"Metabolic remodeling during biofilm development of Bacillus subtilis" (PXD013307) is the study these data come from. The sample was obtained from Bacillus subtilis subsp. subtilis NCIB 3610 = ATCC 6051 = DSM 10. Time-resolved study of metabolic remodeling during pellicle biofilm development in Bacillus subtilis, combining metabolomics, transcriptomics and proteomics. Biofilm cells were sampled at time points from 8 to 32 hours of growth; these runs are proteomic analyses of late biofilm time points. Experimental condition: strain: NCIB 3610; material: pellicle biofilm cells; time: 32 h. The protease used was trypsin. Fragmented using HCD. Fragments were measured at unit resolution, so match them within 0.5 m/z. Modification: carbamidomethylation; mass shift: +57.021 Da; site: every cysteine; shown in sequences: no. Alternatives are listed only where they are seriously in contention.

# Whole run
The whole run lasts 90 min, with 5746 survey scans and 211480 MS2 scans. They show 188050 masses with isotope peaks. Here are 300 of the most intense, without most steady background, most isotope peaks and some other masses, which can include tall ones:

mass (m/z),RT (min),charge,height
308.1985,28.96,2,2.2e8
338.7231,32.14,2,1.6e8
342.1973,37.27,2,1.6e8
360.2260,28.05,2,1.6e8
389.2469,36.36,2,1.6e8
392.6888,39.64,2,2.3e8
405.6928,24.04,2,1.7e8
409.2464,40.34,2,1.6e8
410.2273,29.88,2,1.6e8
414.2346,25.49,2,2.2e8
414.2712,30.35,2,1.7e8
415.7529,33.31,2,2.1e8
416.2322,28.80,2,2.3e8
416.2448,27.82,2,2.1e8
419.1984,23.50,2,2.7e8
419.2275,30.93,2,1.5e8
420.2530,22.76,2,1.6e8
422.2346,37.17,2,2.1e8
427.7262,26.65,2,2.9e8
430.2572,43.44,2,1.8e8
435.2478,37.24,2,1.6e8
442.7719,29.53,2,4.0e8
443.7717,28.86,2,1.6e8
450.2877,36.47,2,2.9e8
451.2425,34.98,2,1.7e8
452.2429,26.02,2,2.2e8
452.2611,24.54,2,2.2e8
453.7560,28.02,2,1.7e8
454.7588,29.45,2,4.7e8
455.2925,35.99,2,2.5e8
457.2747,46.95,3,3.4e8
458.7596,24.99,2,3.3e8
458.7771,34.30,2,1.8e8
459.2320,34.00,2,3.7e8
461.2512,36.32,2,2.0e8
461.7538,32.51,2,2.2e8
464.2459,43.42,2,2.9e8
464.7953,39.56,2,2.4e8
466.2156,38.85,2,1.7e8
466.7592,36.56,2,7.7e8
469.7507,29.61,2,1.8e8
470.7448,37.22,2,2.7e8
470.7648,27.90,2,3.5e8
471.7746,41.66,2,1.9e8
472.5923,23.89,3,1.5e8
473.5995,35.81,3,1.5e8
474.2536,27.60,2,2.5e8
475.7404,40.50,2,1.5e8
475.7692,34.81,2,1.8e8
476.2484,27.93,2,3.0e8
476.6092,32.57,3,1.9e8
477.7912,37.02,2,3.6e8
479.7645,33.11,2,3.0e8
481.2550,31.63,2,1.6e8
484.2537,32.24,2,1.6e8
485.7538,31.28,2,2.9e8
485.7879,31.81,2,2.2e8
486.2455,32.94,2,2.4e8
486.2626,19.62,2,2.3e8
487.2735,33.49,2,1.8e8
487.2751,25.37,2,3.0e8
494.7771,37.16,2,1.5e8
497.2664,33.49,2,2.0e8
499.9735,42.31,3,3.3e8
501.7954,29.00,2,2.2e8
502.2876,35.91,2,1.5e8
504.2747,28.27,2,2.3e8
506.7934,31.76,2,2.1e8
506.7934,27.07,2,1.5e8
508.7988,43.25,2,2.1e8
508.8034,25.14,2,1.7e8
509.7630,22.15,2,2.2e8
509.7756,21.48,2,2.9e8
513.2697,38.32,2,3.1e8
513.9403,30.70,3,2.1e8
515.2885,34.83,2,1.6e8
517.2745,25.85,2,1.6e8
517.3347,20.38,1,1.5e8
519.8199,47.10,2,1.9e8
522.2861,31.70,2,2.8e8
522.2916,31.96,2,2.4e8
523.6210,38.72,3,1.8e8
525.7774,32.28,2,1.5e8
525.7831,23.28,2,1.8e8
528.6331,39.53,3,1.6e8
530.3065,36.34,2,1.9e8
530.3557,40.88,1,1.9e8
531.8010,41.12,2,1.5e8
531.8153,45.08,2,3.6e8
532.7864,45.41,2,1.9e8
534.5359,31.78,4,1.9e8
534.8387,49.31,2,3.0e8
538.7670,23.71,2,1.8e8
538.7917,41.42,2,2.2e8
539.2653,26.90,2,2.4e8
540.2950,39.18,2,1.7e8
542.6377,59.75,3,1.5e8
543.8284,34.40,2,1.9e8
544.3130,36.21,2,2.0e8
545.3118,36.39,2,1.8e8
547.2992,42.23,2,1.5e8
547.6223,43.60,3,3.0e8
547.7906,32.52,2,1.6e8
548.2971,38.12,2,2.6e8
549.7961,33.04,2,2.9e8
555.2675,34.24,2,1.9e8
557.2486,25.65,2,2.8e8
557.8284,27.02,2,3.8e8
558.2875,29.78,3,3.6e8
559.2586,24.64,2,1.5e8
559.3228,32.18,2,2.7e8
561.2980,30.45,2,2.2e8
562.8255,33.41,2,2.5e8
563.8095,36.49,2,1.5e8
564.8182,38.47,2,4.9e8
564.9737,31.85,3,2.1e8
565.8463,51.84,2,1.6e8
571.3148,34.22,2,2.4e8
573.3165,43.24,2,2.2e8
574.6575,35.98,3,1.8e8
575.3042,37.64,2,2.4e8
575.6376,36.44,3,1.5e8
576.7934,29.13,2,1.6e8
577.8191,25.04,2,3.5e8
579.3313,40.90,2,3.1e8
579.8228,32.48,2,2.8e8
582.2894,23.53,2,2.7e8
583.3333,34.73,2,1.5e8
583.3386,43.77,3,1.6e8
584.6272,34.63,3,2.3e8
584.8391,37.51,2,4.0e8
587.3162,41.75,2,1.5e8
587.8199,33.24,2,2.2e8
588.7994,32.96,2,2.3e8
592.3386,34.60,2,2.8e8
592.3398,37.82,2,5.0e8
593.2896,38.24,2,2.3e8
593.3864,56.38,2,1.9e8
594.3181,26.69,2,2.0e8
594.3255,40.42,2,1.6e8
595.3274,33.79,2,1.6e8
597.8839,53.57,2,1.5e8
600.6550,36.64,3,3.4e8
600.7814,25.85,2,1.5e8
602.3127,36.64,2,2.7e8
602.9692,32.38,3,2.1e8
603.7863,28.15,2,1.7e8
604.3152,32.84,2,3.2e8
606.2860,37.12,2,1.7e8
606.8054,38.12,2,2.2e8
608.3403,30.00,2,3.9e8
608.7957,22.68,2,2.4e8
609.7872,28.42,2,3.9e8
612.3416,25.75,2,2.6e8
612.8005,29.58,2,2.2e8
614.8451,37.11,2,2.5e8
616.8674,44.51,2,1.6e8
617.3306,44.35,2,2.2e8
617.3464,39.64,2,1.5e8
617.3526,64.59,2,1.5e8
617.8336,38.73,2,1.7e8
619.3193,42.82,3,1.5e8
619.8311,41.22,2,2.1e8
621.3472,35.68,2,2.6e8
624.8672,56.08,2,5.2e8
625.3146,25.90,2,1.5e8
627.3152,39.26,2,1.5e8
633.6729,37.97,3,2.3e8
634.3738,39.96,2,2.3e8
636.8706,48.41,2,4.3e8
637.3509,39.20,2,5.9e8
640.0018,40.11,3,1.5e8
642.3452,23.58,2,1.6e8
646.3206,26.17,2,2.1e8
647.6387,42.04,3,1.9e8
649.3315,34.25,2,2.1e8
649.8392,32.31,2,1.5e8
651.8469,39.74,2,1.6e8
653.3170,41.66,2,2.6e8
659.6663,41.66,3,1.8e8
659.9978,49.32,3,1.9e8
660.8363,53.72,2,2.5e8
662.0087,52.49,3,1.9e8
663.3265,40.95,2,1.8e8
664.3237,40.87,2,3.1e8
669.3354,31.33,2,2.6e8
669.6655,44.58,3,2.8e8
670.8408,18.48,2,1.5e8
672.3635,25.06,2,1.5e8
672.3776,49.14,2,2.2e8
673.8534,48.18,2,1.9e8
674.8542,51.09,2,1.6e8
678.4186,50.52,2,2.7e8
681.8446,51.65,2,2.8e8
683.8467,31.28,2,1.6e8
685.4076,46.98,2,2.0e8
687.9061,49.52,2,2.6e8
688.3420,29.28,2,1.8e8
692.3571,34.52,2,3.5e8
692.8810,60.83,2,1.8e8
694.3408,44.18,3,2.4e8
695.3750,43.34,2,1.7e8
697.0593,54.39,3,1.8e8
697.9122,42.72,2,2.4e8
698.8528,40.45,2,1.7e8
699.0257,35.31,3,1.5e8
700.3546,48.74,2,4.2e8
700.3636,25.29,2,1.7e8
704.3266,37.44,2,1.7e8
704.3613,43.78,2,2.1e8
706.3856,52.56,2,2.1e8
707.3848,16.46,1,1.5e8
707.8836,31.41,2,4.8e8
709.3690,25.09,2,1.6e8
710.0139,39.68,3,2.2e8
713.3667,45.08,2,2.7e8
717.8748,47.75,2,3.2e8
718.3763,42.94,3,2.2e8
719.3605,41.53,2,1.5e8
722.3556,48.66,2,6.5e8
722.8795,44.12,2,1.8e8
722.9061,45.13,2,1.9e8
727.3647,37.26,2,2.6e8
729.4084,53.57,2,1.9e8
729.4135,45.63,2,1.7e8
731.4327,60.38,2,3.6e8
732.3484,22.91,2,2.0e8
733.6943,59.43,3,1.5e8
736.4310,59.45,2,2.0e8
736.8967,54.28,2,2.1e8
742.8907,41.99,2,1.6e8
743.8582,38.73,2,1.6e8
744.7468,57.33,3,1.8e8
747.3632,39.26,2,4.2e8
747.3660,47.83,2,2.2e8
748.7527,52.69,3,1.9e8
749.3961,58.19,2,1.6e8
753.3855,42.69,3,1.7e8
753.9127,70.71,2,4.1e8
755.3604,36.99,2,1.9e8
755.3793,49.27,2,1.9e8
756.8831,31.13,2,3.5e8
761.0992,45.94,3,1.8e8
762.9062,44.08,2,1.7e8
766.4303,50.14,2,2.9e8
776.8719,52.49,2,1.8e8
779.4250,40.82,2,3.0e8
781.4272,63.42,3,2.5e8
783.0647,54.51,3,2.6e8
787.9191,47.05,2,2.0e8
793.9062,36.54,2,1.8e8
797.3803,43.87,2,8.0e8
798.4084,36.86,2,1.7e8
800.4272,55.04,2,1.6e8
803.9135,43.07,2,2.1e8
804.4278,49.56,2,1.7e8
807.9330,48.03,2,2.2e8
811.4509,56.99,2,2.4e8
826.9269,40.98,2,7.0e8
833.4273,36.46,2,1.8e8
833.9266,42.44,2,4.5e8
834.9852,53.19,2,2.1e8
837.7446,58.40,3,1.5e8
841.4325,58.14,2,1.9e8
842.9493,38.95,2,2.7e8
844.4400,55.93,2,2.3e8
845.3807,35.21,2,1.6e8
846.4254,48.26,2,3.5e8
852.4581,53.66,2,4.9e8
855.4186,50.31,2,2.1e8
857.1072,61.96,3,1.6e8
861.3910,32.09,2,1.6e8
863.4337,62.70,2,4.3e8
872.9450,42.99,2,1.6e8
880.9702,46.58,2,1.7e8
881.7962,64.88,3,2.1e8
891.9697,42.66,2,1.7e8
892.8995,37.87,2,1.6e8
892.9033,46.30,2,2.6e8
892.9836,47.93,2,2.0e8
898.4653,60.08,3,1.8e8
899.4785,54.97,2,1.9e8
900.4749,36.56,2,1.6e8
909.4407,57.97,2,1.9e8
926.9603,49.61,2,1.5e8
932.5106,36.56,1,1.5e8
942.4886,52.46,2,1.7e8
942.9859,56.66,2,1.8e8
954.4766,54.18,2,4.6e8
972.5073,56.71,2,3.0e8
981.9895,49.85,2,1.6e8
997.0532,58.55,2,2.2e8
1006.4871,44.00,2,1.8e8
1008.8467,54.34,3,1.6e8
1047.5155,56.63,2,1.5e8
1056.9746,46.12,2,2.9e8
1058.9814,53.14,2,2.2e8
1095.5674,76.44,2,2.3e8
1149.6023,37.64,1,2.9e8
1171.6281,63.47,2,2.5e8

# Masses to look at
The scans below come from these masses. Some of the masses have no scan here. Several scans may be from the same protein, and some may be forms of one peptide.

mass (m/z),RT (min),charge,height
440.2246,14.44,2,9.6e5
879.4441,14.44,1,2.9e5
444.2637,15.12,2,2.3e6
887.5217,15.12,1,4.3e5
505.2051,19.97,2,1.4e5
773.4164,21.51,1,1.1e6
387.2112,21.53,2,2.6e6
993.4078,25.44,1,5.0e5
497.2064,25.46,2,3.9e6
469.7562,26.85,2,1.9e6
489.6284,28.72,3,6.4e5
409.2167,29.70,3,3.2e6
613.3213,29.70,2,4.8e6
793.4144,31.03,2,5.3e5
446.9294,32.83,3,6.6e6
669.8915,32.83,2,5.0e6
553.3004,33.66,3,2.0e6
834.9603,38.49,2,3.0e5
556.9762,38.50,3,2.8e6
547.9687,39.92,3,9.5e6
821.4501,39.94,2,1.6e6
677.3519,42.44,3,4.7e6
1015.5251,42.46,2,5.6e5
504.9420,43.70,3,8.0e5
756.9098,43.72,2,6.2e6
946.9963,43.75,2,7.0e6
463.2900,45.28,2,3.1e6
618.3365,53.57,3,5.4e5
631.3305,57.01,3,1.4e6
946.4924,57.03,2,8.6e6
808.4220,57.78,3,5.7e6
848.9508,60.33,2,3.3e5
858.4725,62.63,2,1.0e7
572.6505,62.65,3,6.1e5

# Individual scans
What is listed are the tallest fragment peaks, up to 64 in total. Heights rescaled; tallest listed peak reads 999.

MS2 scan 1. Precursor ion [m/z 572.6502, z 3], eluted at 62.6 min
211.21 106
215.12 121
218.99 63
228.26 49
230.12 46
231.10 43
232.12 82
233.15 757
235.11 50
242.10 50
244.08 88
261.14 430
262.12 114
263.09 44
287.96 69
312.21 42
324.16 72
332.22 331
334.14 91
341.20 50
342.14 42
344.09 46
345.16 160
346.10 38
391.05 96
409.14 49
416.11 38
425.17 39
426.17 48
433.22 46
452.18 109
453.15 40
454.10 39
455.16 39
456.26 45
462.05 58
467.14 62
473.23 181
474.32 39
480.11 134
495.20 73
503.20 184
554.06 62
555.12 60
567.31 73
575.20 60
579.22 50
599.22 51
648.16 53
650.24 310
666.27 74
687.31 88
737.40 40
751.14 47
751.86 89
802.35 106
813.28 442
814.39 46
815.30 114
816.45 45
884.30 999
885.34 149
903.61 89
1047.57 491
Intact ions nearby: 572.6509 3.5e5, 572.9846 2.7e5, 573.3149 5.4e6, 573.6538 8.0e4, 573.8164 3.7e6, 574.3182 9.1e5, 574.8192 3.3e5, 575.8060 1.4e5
Likeliest peptide: DVPLLQFTDITQIGR (prob. 99%)
Peak annotations: b2 = 215.12, y2 = 232.12, b3 = 312.21, y3 = 345.16, b4 = 425.17, y8++ = 452.18, y4 = 473.23, y4 13C = 474.32, b6 = 666.27, y6 = 687.31, y13++ = 751.86, y7 = 802.35, b7 = 813.28, b7 13C = 814.39, y8 = 903.61

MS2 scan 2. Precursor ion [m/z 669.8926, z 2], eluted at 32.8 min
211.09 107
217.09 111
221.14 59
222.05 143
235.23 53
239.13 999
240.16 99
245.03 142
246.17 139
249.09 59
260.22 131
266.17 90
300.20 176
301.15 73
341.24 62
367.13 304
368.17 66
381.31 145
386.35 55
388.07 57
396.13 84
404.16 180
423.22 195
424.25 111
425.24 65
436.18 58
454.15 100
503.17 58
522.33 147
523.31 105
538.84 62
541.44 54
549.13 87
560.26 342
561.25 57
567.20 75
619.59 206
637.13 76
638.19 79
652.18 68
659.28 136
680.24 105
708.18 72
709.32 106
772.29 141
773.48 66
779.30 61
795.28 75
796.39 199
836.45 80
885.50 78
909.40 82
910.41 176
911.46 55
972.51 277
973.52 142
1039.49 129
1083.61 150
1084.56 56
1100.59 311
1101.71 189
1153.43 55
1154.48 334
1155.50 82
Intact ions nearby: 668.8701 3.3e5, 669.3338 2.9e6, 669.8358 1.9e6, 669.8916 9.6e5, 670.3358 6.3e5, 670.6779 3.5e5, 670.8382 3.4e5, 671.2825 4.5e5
Likeliest peptide: THQSILVGVGTVK (prob. 99%)
Peak annotations: a2 = 211.09, b2-H2O = 221.14, b2-NH3 = 222.05, b2 = 239.13, b3 = 367.13, b3 13C = 368.17, y4 = 404.16, b4-H2O = 436.18, b4 = 454.15, y5 = 503.17, b5-H2O = 549.13, y6 = 560.26, y6 13C = 561.25, b5 = 567.20, y12++ = 619.59, y7 = 659.28, b6 = 680.24, y8 = 772.29, y8 13C = 773.48, b7 = 779.30, b8 = 836.45, y9 = 885.50, y10 = 972.51, y10 13C = 973.52, y11-NH3 = 1083.61, y11-NH3 13C = 1084.56, y11 = 1100.59, y11 13C = 1101.71

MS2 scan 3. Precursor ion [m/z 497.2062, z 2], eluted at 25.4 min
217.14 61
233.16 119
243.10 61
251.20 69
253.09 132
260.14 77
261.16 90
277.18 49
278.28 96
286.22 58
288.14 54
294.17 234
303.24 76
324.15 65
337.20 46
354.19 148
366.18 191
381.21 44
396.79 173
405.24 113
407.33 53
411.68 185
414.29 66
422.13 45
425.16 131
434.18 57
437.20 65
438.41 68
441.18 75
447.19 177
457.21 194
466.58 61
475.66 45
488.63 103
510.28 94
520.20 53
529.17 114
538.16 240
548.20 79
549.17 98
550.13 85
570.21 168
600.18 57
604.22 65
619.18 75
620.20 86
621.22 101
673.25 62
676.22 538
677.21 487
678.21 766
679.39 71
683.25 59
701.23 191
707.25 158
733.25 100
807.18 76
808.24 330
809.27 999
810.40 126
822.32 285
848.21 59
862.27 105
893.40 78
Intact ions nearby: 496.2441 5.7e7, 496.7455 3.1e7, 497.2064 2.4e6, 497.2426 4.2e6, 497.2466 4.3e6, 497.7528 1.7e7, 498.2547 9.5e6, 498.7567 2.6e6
Likeliest peptide: MEEYYMK (prob. 90%)
Peak annotations: a2 = 233.16, b2-H2O = 243.10, y2-H2O = 260.14, b2 = 261.16, y2 = 278.28, y3 = 441.18, y4 = 604.22, y5 = 733.25, y6 = 862.27

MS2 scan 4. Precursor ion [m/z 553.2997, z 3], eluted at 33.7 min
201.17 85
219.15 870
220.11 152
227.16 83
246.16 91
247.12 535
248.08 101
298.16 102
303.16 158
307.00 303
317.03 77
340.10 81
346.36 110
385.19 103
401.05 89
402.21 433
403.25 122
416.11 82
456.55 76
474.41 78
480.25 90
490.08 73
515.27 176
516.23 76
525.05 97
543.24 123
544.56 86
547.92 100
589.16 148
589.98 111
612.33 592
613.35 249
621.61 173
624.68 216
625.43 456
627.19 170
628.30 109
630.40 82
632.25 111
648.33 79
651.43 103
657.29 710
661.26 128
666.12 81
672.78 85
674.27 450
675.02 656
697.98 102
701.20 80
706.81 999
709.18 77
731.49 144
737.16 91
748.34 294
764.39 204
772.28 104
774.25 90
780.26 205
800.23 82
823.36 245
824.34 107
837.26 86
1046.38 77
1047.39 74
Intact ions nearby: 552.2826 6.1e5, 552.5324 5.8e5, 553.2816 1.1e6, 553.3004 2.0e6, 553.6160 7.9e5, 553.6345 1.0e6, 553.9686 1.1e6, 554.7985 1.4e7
Likeliest peptide: VFVAM[Oxidation]RDPNPLVAGR (prob. 99%)
Peak annotations: a2 = 219.15, b2 = 247.12, y3 = 303.16, y6++ = 307.00, y4-NH3 = 385.19, y4 = 402.21, y4 13C = 403.25, y5 = 515.27, y5 13C = 516.23, y10++ = 547.92, y6 = 612.33, y6 13C = 613.35, y11++ = 621.61, y12++ = 657.29, y13++ = 706.81, y8 = 823.36, y8 13C = 824.34, b9 = 1046.38

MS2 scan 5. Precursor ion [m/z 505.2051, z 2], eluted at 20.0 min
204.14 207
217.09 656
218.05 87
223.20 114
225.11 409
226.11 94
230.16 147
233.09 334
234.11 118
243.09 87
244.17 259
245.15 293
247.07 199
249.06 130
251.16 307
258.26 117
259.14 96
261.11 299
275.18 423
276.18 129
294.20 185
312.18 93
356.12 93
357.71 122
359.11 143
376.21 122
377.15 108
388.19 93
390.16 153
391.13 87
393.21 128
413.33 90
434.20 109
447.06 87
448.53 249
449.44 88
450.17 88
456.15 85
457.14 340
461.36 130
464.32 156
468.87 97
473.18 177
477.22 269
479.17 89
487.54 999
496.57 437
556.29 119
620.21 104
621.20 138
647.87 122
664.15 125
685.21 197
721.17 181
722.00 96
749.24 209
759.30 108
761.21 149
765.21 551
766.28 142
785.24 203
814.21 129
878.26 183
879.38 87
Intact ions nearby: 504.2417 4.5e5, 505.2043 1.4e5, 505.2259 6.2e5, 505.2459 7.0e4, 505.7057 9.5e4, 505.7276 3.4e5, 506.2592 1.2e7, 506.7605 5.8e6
Compared with scan 3, the neutral mass is about 16.00 Da heavier. Shared peaks include scan 3's b2. Moved by the same mass: that scan's y2 to 294.20, y3 to 457.14, y4 to 620.21, y5 to 749.24, y6 to 878.26.
Likeliest peptide: MEEYYM[Oxidation]K (prob. 90%)
Peak annotations: a2 = 233.09, b2-H2O = 243.09, b2 = 261.11, y2 = 294.20, b3 = 390.16, y3 = 457.14, prec-H2O++ = 496.57, y4 = 620.21, y5 = 749.24, y6 = 878.26, y6 13C = 879.38

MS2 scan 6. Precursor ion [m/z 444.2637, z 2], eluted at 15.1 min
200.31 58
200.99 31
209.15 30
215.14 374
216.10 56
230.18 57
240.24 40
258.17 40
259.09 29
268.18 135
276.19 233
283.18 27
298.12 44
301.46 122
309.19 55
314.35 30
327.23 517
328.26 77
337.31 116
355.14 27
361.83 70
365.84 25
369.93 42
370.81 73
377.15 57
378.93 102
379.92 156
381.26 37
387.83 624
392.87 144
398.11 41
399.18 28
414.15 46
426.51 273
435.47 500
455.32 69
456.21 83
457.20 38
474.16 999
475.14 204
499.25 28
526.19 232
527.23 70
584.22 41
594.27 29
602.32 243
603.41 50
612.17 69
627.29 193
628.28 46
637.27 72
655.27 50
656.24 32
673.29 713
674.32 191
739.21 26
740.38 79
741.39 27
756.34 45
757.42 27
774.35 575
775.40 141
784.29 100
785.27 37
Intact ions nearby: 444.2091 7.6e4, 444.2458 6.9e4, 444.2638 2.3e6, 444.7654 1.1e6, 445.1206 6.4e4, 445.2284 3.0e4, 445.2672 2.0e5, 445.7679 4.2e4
Likeliest peptide: LTAKPTKE (prob. 99%)
Peak annotations: b2 = 215.14, b3-H2O = 268.18, y2 = 276.19, y6++ = 337.31, y3 = 377.15, y7++ = 387.83, b4 = 414.15, prec-H2O++ = 435.47, y4-H2O = 456.21, y4 = 474.16, y4 13C = 475.14, b6-H2O = 594.27, y5 = 602.32, y5 13C = 603.41, y6-H2O = 655.27, y6 = 673.29, y6 13C = 674.32, b7 = 740.38, b7 13C = 741.39, y7-H2O = 756.34, y7 = 774.35, y7 13C = 775.40

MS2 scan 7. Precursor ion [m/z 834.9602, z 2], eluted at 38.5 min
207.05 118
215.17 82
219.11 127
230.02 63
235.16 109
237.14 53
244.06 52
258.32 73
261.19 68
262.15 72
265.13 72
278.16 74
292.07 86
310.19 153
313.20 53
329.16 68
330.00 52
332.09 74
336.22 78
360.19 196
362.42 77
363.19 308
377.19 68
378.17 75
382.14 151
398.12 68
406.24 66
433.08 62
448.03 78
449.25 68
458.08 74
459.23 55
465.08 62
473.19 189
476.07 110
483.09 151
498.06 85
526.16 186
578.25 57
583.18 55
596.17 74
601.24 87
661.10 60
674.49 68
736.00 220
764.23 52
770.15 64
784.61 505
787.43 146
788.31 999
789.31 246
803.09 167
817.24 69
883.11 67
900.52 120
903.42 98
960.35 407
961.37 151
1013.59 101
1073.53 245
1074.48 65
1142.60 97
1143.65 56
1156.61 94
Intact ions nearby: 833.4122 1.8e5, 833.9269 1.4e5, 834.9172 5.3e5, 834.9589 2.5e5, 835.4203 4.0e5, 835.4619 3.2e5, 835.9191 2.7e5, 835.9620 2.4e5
Likeliest peptide: TPPCAELIINSGIKR (prob. 99%)
Peak annotations: b3-H2O = 278.16, y4 = 473.19, y6 = 674.49, y13++ = 736.00, y14++ = 784.61, y7 = 787.43, y8 = 900.52, y9 = 1013.59, y10 = 1142.60, y10 13C = 1143.65

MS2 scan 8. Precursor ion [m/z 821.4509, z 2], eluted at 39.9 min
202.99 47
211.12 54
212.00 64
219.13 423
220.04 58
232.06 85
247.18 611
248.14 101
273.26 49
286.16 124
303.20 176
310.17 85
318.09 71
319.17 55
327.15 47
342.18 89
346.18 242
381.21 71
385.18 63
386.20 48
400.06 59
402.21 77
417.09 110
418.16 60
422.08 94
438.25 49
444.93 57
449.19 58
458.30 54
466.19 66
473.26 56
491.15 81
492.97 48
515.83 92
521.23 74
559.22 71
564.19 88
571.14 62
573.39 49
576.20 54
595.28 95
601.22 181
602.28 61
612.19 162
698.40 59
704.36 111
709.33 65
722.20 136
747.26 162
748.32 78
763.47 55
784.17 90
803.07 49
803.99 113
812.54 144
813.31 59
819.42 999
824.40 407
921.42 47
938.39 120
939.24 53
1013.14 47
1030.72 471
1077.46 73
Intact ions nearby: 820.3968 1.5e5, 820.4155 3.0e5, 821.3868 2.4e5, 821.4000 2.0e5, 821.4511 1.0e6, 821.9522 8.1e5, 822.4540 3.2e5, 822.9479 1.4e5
Compared with scan 4, the neutral mass is about 15.99 Da lighter. Shared peaks include that scan's b2, y3, y4 and y6. Shifted by that mass, divided by the ion's charge: that scan's b9 to 1030.72, y13++ to 698.40.
Likeliest peptide: VFVAMRDPNPLVAGR (prob. 99%)
Peak annotations: a2 = 219.13, y2 = 232.06, b2 = 247.18, y3-NH3 = 286.16, y3 = 303.20, a3 = 318.09, b3 = 346.18, y4-NH3 = 385.18, y4 = 402.21, b4 = 417.09, b9++ = 515.83, y6-NH3 = 595.28, y6 = 612.19, y13++ = 698.40, b6 = 704.36, y7-NH3 = 709.33, prec-H2O++ = 812.54, b7 = 819.42, y9-NH3 = 921.42, y9 = 938.39, y9 13C = 939.24, b9 = 1030.72, y10-NH3 = 1077.46

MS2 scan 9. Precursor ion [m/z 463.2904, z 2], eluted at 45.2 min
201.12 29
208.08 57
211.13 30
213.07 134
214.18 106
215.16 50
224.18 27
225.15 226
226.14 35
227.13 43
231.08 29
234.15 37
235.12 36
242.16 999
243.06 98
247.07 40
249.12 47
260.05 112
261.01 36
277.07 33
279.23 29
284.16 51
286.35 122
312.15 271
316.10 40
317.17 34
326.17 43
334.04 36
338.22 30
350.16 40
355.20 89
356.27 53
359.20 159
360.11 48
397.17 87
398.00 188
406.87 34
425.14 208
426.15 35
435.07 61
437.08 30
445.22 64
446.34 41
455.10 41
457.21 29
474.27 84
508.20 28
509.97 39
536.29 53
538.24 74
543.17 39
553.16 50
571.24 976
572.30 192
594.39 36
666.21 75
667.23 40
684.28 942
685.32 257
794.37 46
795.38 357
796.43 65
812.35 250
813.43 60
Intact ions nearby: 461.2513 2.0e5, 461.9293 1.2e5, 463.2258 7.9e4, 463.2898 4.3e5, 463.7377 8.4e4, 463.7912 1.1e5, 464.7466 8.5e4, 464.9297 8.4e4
Likeliest peptide: IQIPDVLK (prob. 99%)
Peak annotations: b2-H2O = 224.18, b2-NH3 = 225.15, b2 or y2-H2O = 242.16, y2 = 260.05, y5++ = 286.35, b3-NH3 = 338.22, b3 = 355.20, y3 = 359.20, y3 13C = 360.11, b4-NH3 = 435.07, y4-NH3 = 457.21, y4 = 474.27, y5-H2O = 553.16, y5 = 571.24, y5 13C = 572.30, y6 = 684.28, y6 13C = 685.32, y7-H2O = 794.37, y7-NH3 = 795.38, y7-NH3 13C = 796.43, y7 = 812.35, y7 13C = 813.43

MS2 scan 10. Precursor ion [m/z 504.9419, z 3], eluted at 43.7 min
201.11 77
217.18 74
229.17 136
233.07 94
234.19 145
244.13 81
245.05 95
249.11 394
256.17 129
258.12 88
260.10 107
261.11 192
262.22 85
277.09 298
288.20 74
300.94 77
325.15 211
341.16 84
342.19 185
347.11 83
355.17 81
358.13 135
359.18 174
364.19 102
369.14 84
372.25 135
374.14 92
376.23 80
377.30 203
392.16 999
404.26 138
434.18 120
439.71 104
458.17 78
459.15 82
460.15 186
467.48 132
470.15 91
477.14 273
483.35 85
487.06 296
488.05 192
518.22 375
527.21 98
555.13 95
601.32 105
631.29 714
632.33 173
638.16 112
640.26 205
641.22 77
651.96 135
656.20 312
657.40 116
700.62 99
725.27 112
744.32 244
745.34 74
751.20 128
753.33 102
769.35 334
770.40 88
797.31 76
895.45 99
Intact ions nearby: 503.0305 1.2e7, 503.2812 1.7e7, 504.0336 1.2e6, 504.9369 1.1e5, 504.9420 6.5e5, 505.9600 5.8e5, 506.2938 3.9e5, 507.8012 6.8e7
Relative to scan 7, this peptide measures about 156.10 Da lighter. Shifted by that mass: that scan's y6 to 518.22 (y5 here), y7 to 631.29 (y6 here), y8 to 744.32 (y7 here).
Likeliest peptide: TPPCAELIINSGIK (prob. 99%)
Peak annotations: y2 = 260.10, b7-H2O++ = 376.23, y4 = 404.26, y5 = 518.22, b5 = 527.21, y6 = 631.29, y6 13C = 632.33, b6-H2O = 638.16, b6 = 656.20, b6 13C = 657.40, y7 = 744.32, y7 13C = 745.34, b7 = 769.35, b7 13C = 770.40

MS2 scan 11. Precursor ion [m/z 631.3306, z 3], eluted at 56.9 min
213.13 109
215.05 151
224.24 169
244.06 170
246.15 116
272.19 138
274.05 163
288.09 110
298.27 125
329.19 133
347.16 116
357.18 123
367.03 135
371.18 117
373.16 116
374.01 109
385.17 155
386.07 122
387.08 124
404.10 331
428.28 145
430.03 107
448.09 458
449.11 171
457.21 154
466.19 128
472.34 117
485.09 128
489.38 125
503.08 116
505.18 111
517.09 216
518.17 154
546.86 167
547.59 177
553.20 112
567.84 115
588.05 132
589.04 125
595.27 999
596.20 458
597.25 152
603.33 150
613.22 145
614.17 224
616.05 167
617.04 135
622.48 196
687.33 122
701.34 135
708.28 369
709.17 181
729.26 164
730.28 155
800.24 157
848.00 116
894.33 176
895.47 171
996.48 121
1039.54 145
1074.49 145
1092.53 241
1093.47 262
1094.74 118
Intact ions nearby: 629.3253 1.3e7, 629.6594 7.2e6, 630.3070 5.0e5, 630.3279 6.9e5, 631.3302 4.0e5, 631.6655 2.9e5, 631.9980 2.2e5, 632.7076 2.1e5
Likeliest peptide: VICDQIAPTWIFTTAR (prob. 99%)
Peak annotations: b2 = 213.13, y2 = 246.15, y3 = 347.16, b3 = 373.16, y4 = 448.09, y9++ = 546.86, y5 = 595.27, y5 13C = 596.20, y6 = 708.28, y6 13C = 709.17, b6 = 729.26, b7 = 800.24, y7 = 894.33, y9 = 1092.53

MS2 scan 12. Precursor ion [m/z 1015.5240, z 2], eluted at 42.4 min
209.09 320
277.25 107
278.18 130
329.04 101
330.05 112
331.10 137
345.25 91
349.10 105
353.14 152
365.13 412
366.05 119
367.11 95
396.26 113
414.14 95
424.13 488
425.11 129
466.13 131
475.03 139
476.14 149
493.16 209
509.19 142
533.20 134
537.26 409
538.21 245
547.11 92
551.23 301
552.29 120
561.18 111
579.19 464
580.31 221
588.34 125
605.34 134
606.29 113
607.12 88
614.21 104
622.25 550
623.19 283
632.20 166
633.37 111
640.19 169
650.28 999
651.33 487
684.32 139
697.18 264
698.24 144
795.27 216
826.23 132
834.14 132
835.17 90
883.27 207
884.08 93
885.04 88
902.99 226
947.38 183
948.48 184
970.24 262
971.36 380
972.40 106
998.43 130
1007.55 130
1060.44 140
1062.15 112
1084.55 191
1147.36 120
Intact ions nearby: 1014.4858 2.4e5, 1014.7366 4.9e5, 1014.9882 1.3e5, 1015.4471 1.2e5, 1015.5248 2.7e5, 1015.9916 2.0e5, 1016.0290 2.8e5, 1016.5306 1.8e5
Likeliest peptide: LIGGTHAPSLISGEGFQSMK (prob. 99%)
Peak annotations: b2-H2O = 209.09, y2 = 278.18, y3 = 365.13, y3 13C = 366.05, a5 = 414.14, b5-H2O = 424.13, b5-H2O 13C = 425.11, y4-NH3 = 476.14, y4 = 493.16, a6 = 551.23, b6-H2O = 561.18, b6 = 579.19, b6 13C = 580.31, a7 = 622.25, b7-H2O = 632.20, y5 = 640.19, b7 = 650.28, b7 13C = 651.33, y6 = 697.18, y6 13C = 698.24, y7 = 826.23, y8 = 883.27, y8 13C = 884.08, b10 = 947.38, y9 = 970.24, b11 = 1060.44

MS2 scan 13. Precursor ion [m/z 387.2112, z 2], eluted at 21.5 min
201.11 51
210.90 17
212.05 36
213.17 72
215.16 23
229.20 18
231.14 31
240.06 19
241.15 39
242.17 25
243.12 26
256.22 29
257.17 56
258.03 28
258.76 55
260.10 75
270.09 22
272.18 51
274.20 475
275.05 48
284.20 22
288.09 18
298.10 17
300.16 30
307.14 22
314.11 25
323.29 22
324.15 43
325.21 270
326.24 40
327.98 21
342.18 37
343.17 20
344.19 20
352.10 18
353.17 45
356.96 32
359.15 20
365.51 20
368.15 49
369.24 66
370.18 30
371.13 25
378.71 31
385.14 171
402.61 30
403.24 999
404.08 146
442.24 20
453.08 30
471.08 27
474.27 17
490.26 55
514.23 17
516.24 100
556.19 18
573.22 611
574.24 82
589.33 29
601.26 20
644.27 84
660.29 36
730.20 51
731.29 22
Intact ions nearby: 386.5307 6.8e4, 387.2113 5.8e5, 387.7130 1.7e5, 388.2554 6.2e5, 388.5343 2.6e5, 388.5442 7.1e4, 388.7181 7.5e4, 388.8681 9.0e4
Likeliest peptide: EAGIEVR (prob. 90%)
Peak annotations: b2 = 201.11, y2-NH3 = 257.17, y2 = 274.20, b4-H2O = 353.17, y3-H2O = 385.14, y3 = 403.24, y3 13C = 404.08, y4 = 516.24, y5 = 573.22, y5 13C = 574.24, y6 = 644.27

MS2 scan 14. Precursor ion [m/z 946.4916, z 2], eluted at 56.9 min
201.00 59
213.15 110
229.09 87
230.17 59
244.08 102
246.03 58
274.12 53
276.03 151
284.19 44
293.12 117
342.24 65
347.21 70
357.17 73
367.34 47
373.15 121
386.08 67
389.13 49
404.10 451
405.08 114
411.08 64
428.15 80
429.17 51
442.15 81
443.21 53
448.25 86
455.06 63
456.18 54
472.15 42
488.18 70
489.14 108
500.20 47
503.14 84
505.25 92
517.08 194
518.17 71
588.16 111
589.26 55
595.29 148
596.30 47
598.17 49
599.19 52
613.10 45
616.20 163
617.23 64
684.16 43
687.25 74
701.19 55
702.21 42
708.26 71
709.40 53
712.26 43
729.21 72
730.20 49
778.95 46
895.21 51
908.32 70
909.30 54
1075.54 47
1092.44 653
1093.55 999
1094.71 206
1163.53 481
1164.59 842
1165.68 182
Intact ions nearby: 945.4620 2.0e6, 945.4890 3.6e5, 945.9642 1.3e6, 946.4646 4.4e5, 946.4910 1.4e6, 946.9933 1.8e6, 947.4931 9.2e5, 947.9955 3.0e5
Same neutral mass as scan 11, at another charge and at about the same time. Shared peaks include that scan's b3, b6, y2, y3, y4, y5, y6 and y9.
Likeliest peptide: VICDQIAPTWIFTTAR (prob. 99%)
Peak annotations: b2 = 213.15, y2-NH3 = 229.09, y2 = 246.03, y3 = 347.21, b3 = 373.15, y4 = 448.25, b4 = 488.18, a5 = 588.16, y5 = 595.29, y5 13C = 596.30, b5-H2O = 598.17, b5-NH3 = 599.19, b5 = 616.20, b5 13C = 617.23, y6 = 708.26, b6-NH3 = 712.26, b6 = 729.21, y9-NH3 = 1075.54, y9 = 1092.44, y10 = 1163.53

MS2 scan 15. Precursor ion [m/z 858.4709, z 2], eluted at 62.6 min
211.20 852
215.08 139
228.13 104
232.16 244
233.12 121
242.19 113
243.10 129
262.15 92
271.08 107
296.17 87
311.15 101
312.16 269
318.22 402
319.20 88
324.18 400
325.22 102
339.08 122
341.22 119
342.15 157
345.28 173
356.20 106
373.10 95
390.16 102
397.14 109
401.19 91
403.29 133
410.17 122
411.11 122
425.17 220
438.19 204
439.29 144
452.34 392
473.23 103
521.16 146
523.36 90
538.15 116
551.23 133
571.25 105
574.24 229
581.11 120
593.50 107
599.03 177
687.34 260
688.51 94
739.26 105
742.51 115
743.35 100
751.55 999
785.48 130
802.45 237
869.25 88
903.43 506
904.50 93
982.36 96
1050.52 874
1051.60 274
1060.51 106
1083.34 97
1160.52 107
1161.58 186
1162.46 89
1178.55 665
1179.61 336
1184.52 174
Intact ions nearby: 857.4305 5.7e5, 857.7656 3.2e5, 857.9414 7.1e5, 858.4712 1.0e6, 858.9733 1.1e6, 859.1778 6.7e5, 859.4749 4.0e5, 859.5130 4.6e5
The same neutral mass as scan 1, in a different charge state and at about the same time. Shared peaks include scan 1's y2, y3, y4, y6, y7, y8, y8++ and y13++.
Likeliest peptide: DVPLLQFTDITQIGR (prob. 99%)
Peak annotations: b2 = 215.08, y2 = 232.16, b3 = 312.16, y3 = 345.28, a4 = 397.14, b4 = 425.17, y8++ = 452.34, y4 = 473.23, b5 = 538.15, y5 = 574.24, y6 = 687.34, y6 13C = 688.51, y13++ = 751.55, y7 = 802.45, y8 = 903.43, y8 13C = 904.50, y9 = 1050.52, y9 13C = 1051.60, y10-H2O = 1160.52, y10-NH3 = 1161.58, y10-NH3 13C = 1162.46, y10 = 1178.55, y10 13C = 1179.61

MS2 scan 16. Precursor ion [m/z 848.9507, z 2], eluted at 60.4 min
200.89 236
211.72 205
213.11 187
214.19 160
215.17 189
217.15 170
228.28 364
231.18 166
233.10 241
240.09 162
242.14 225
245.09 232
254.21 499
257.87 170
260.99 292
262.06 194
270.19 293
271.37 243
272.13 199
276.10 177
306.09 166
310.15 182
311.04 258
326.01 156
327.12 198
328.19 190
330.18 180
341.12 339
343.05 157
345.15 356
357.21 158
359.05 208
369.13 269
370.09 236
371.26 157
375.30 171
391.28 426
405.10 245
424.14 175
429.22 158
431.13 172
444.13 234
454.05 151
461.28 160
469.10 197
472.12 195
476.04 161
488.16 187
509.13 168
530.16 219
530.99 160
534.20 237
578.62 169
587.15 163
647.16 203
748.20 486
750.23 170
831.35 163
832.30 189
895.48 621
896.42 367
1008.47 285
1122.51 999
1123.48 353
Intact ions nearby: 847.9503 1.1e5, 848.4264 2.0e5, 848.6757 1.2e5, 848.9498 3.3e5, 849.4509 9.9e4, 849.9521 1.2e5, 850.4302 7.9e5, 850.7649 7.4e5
Likeliest peptide: LSAFGVNIFTLETER (prob. 99%)
Peak annotations: b3-H2O = 254.21, b3 = 272.13, y3 = 405.10, b5 = 476.04, y4 = 534.20, y5 = 647.16, y6 = 748.20, y7 = 895.48, y7 13C = 896.42, y8 = 1008.47, y9 = 1122.51, y9 13C = 1123.48

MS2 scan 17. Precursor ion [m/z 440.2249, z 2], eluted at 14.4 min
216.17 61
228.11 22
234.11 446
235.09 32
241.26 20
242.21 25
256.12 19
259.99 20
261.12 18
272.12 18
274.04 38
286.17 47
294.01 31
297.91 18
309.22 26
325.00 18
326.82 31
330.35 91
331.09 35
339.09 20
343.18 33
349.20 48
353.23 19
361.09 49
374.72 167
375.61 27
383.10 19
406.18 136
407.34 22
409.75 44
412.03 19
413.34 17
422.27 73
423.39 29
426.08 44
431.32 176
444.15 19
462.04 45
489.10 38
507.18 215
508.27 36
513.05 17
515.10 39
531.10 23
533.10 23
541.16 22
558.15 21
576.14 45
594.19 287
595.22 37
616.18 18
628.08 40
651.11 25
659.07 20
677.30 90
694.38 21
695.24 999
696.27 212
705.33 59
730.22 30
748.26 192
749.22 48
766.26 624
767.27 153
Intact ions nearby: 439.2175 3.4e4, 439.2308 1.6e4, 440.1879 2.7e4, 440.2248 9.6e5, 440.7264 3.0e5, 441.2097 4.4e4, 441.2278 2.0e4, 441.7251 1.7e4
Likeliest peptide: IATSTGDSK (prob. 99%)
Peak annotations: y2-H2O = 216.17, y2 = 234.11, b3 = 286.17, y3-H2O = 331.09, y3 = 349.20, y8-H2O++ = 374.72, y4 = 406.18, y4 13C = 407.34, prec-H2O++ = 431.32, y5-H2O = 489.10, y5 = 507.18, y5 13C = 508.27, y6-H2O = 576.14, y6 = 594.19, y6 13C = 595.22, y7-H2O = 677.30, y7 = 695.24, y7 13C = 696.27, a8 = 705.33, y8-H2O = 748.26, y8 = 766.26, y8 13C = 767.27

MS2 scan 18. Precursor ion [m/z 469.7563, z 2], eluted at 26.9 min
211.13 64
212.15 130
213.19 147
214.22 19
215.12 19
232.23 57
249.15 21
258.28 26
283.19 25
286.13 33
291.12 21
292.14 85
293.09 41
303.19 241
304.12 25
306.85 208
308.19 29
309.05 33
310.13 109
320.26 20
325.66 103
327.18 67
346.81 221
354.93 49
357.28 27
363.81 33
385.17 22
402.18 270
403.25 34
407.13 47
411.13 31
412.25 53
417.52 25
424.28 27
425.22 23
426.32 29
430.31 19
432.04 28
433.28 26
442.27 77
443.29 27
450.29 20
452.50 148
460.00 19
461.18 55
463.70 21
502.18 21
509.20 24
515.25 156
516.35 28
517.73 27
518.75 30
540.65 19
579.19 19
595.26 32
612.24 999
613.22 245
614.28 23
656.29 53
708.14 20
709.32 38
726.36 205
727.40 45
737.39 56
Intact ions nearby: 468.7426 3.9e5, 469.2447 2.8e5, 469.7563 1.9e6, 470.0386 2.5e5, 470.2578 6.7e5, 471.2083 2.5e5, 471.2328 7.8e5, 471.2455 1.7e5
Relative to scan 8, the neutral mass is about 703.39 Da lighter. Recurring here: that scan's y2, y3, y4 and y6. Shifted by that mass: that scan's b9 to 327.18 (b3 here).
Likeliest peptide: DPNPLVAGR (prob. 99%)
Peak annotations: b2 = 213.19, y2 = 232.23, y3-NH3 = 286.13, y3 = 303.19, y6++ = 306.85, b3-H2O = 309.05, b3-NH3 = 310.13, b3 = 327.18, y4-NH3 = 385.17, y4 = 402.18, y4 13C = 403.25, b4-NH3 = 407.13, b4 = 424.28, y5 = 515.25, y5 13C = 516.35, y6 = 612.24, y6 13C = 613.22, y7 = 726.36, y7 13C = 727.40

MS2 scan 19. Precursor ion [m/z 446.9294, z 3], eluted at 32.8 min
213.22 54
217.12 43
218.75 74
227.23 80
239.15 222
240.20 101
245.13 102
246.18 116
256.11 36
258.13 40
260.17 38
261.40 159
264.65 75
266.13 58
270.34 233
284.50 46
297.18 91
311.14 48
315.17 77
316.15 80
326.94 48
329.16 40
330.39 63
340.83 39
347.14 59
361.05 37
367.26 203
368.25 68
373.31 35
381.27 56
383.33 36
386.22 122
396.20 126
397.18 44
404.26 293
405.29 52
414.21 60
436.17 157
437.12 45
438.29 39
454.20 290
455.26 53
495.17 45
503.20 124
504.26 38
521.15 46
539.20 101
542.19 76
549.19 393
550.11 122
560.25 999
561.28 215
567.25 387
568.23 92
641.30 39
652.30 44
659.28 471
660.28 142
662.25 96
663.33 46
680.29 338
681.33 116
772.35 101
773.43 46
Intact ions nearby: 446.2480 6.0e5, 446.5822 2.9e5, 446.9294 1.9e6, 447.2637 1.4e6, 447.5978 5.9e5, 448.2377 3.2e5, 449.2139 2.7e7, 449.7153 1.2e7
The same neutral mass as scan 2, in a different charge state and at about the same time. The peaks in common include scan 2's b4, b5, b6, y4, y5, y6, y7 and y8.
Likeliest peptide: THQSILVGVGTVK (prob. 99%)
Peak annotations: b2 = 239.15, y2 = 246.18, y3-H2O = 329.16, y3 = 347.14, b3 = 367.26, b3 13C = 368.25, y4-H2O = 386.22, y4 = 404.26, y4 13C = 405.29, b4-H2O = 436.17, b4 = 454.20, b4 13C = 455.26, y5 = 503.20, y5 13C = 504.26, b5-H2O = 549.19, b5-H2O 13C = 550.11, y6 = 560.25, y6 13C = 561.28, b5 = 567.25, b5 13C = 568.23, y7 = 659.28, y7 13C = 660.28, b6 = 680.29, b6 13C = 681.33, y8 = 772.35, y8 13C = 773.43

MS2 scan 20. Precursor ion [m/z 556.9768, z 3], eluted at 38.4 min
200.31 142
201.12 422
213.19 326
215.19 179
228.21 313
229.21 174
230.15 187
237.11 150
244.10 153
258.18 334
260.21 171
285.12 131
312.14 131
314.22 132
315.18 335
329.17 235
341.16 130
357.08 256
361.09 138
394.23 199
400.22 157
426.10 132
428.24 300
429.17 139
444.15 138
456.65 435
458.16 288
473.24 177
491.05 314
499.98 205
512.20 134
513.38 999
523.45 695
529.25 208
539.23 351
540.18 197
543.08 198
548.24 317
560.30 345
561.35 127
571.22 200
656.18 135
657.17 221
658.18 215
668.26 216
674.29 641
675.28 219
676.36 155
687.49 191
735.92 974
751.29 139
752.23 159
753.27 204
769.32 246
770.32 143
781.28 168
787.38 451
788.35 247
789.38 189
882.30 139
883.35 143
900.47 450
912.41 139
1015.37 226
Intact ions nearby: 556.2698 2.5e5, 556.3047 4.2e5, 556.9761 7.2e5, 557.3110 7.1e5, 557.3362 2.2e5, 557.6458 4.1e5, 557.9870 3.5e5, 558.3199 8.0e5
Same neutral mass as scan 7, at another charge and at about the same time. Recurring here: that scan's y4, y6, y7, y8 and y13++.
Likeliest peptide: TPPCAELIINSGIKR (prob. 99%)
Peak annotations: y4++ = 237.11, y2-H2O = 285.12, y7++ = 394.23, y4 = 473.24, y13+++ = 491.05, y14+++ = 523.45, y5 = 560.30, y5 13C = 561.35, b6 = 656.18, y6 = 674.29, y6 13C = 675.28, y12++ = 687.49, y13++ = 735.92, b7-H2O = 751.29, b7 = 769.32, b7 13C = 770.32, y7 = 787.38, y7 13C = 788.35, b8 = 882.30, y8 = 900.47

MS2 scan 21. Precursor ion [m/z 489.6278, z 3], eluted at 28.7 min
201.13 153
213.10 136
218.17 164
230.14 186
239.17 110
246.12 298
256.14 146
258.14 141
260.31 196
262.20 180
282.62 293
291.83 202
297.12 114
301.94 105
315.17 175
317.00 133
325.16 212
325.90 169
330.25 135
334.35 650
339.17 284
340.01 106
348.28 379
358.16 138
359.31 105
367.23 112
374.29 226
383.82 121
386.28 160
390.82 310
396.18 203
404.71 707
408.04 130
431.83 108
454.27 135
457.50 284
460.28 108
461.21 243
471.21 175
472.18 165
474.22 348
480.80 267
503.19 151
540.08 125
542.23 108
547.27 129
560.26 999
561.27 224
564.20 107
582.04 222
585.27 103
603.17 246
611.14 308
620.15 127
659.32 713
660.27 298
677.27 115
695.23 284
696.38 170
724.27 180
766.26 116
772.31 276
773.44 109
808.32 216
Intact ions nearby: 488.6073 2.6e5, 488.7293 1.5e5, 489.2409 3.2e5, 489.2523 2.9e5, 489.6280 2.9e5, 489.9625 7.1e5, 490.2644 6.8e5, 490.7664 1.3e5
Against scan 2, the neutral mass is about 128.09 Da heavier. The peaks in common include scan 2's y5, y6, y7 and y8. Shifted by that mass: that scan's b5 to 695.23 (b6 here), b6 to 808.32 (b7 here).
Likeliest peptide: KTHQSILVGVGTVK (prob. 99%)
Peak annotations: b2 = 230.14, y2 = 246.12, y7++ = 330.25, b6++ = 348.28, b7++ = 404.71, b8++ = 454.27, b9-H2O++ or b9-NH3++ = 474.22, y5 = 503.19, y6 = 560.26, y6 13C = 561.27, b5-H2O = 564.20, b12++ = 611.14, y7 = 659.32, y7 13C = 660.27, b6-H2O = 677.27, b6 = 695.23, y8 = 772.31, y8 13C = 773.44, b7 = 808.32

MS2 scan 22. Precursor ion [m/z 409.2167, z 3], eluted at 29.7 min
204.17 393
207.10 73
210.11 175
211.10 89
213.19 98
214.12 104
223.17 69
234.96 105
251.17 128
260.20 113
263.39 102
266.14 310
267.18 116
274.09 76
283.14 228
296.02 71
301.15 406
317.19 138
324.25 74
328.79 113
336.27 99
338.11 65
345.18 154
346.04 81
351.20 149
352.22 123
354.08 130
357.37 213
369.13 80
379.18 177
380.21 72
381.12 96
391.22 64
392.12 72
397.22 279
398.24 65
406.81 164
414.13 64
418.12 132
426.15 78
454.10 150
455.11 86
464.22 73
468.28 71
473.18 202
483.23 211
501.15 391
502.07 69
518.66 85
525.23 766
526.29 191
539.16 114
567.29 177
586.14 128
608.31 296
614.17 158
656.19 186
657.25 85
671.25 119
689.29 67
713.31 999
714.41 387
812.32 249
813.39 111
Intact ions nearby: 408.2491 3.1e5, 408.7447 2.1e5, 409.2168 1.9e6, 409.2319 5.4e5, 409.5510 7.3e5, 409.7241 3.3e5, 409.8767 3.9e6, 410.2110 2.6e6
Likeliest peptide: DGQIVGMGAHLK (prob. 99%)
Peak annotations: y2 = 260.20, b3 = 301.15, y6++ = 328.79, b7++ = 351.20, y7++ = 357.37, y3-H2O = 379.18, y3 = 397.22, y3 13C = 398.24, y8++ = 406.81, b4 = 414.13, y4 = 468.28, y5 = 525.23, y5 13C = 526.29, y7 = 713.31, y7 13C = 714.41, y8 or b9-NH3 = 812.32

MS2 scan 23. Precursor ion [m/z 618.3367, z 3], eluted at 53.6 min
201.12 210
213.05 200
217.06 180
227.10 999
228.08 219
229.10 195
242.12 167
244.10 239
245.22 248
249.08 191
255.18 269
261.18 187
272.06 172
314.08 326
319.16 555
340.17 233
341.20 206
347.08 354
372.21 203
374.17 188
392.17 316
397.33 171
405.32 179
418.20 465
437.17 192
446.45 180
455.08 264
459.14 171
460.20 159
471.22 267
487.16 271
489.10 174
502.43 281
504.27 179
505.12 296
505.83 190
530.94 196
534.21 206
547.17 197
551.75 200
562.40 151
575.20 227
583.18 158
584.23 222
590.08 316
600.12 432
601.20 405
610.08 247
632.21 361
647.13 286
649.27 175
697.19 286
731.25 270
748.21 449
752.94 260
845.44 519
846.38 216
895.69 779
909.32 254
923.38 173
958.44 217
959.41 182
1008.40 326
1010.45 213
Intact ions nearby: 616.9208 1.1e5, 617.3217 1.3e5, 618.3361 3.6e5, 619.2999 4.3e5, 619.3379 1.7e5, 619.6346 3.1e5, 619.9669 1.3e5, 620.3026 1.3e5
Against scan 16, this peptide measures about 156.10 Da heavier. The peaks in common include that scan's y4, y5, y6 and y8. Shifted by that mass: scan 16's b5 to 632.21 (b6 here).
Likeliest peptide: RLSAFGVNIFTLETER (prob. 99%)
Peak annotations: a2 = 242.12, b3-NH3 = 340.17, y8++ = 505.12, y4 = 534.21, b5 = 575.20, b6 = 632.21, y5 = 647.13, b7 = 731.25, y6 = 748.21, b8 = 845.44, b8 13C = 846.38, b9 = 958.44, y8 = 1008.40

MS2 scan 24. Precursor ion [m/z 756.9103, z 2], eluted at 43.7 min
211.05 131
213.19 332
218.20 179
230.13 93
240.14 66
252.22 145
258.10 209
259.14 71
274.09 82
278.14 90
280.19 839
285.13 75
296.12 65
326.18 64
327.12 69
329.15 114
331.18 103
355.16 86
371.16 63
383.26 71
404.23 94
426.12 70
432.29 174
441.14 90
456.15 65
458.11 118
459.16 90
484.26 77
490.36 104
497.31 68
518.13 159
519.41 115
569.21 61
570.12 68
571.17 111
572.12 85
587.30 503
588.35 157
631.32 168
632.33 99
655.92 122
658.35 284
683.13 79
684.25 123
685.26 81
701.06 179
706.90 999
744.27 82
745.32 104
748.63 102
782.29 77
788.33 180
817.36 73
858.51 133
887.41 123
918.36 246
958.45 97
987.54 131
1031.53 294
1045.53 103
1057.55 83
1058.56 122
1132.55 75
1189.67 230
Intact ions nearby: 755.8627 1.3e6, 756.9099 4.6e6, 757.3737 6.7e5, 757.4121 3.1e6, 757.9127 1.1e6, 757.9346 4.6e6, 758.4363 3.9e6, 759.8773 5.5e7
Same neutral mass as scan 10, at another charge and at about the same time. The peaks in common include scan 10's b6, y4, y5, y6 and y7.
Likeliest peptide: TPPCAELIINSGIK (prob. 90%)
Peak annotations: b3-H2O = 278.14, b3 = 296.12, y4 = 404.23, b4 = 456.15, y5 = 518.13, y6 = 631.32, b6 = 655.92, y7 = 744.27, y10 = 1057.55

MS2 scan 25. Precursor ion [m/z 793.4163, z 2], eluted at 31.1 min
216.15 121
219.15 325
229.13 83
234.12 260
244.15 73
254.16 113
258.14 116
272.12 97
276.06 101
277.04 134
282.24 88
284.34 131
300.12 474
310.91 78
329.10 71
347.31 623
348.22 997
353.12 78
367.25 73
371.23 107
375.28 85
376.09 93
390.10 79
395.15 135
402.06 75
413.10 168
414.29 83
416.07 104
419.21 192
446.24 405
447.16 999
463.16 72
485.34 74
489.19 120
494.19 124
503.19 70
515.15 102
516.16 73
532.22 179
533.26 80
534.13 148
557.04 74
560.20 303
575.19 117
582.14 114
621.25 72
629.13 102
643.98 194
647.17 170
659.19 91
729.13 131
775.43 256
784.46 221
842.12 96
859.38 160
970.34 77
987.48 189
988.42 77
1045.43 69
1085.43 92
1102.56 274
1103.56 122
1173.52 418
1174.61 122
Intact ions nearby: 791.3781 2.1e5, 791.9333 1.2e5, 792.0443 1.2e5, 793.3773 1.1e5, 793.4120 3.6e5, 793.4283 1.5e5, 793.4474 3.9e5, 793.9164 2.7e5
Likeliest peptide: EGILADQAERLNEK (prob. 99%)
Peak annotations: y2-H2O = 258.14, a3 = 272.12, y2 = 276.06, b3 = 300.12, y3 = 390.10, b4-H2O = 395.15, b4 = 413.10, y8++ = 494.19, y4 = 503.19, y11++ = 643.98, y13++ = 729.13, prec-H2O++ = 784.46, y7 = 859.38, y8 = 987.48, y8 13C = 988.42, y9-NH3 = 1085.43, y9 = 1102.56, y9 13C = 1103.56, y10 = 1173.52, y10 13C = 1174.61

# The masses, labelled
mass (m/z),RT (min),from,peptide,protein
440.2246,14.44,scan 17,IATSTGDSK,ribD
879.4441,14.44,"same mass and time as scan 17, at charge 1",IATSTGDSK,ribD
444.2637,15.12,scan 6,LTAKPTKE,ribD
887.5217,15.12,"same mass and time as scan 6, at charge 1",LTAKPTKE,ribD
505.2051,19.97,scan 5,MEEYYM[Oxidation]K,ribD
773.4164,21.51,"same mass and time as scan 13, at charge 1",EAGIEVR,ribD
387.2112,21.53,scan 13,EAGIEVR,ribD
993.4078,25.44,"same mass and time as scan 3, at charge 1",MEEYYMK,ribD
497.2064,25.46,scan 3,MEEYYMK,ribD
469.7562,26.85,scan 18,DPNPLVAGR,ribD
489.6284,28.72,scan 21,KTHQSILVGVGTVK,ribD
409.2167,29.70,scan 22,DGQIVGMGAHLK,ribD
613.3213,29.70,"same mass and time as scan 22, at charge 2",DGQIVGMGAHLK,ribD
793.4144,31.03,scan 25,EGILADQAERLNEK,ribD
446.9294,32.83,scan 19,THQSILVGVGTVK,ribD
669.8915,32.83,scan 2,THQSILVGVGTVK,ribD
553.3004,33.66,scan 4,VFVAM[Oxidation]RDPNPLVAGR,ribD
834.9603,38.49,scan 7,TPPCAELIINSGIKR,ribD
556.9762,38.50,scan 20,TPPCAELIINSGIKR,ribD
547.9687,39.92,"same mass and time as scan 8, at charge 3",VFVAMRDPNPLVAGR,ribD
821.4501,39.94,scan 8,VFVAMRDPNPLVAGR,ribD
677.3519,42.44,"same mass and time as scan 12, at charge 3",LIGGTHAPSLISGEGFQSMK,ribD
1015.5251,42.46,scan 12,LIGGTHAPSLISGEGFQSMK,ribD
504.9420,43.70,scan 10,TPPCAELIINSGIK,ribD
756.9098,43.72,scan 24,TPPCAELIINSGIK,ribD
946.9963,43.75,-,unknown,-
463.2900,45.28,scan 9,IQIPDVLK,ribD
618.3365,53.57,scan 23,RLSAFGVNIFTLETER,ribD
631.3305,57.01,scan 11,VICDQIAPTWIFTTAR,ribD
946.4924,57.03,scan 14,VICDQIAPTWIFTTAR,ribD
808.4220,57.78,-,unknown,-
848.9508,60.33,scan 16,LSAFGVNIFTLETER,ribD
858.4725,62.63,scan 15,DVPLLQFTDITQIGR,ribD
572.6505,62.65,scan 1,DVPLLQFTDITQIGR,ribD

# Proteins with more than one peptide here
- Scans 1, 2, 3, 4, 5, 6, 7, 8, 9, 10, 11, 12, 13, 14, 15, 16, 17, 18, 19, 20, 21, 22, 23, 24 and 25: 18 peptides of Riboflavin biosynthesis protein RibD (ribD, P17618). These scans cover residues 1-7, 33-44, 80-109, 116-136, 160-168, 184-197, 231-246, 254-277, 316-350 and 354-361 of its 361 residues.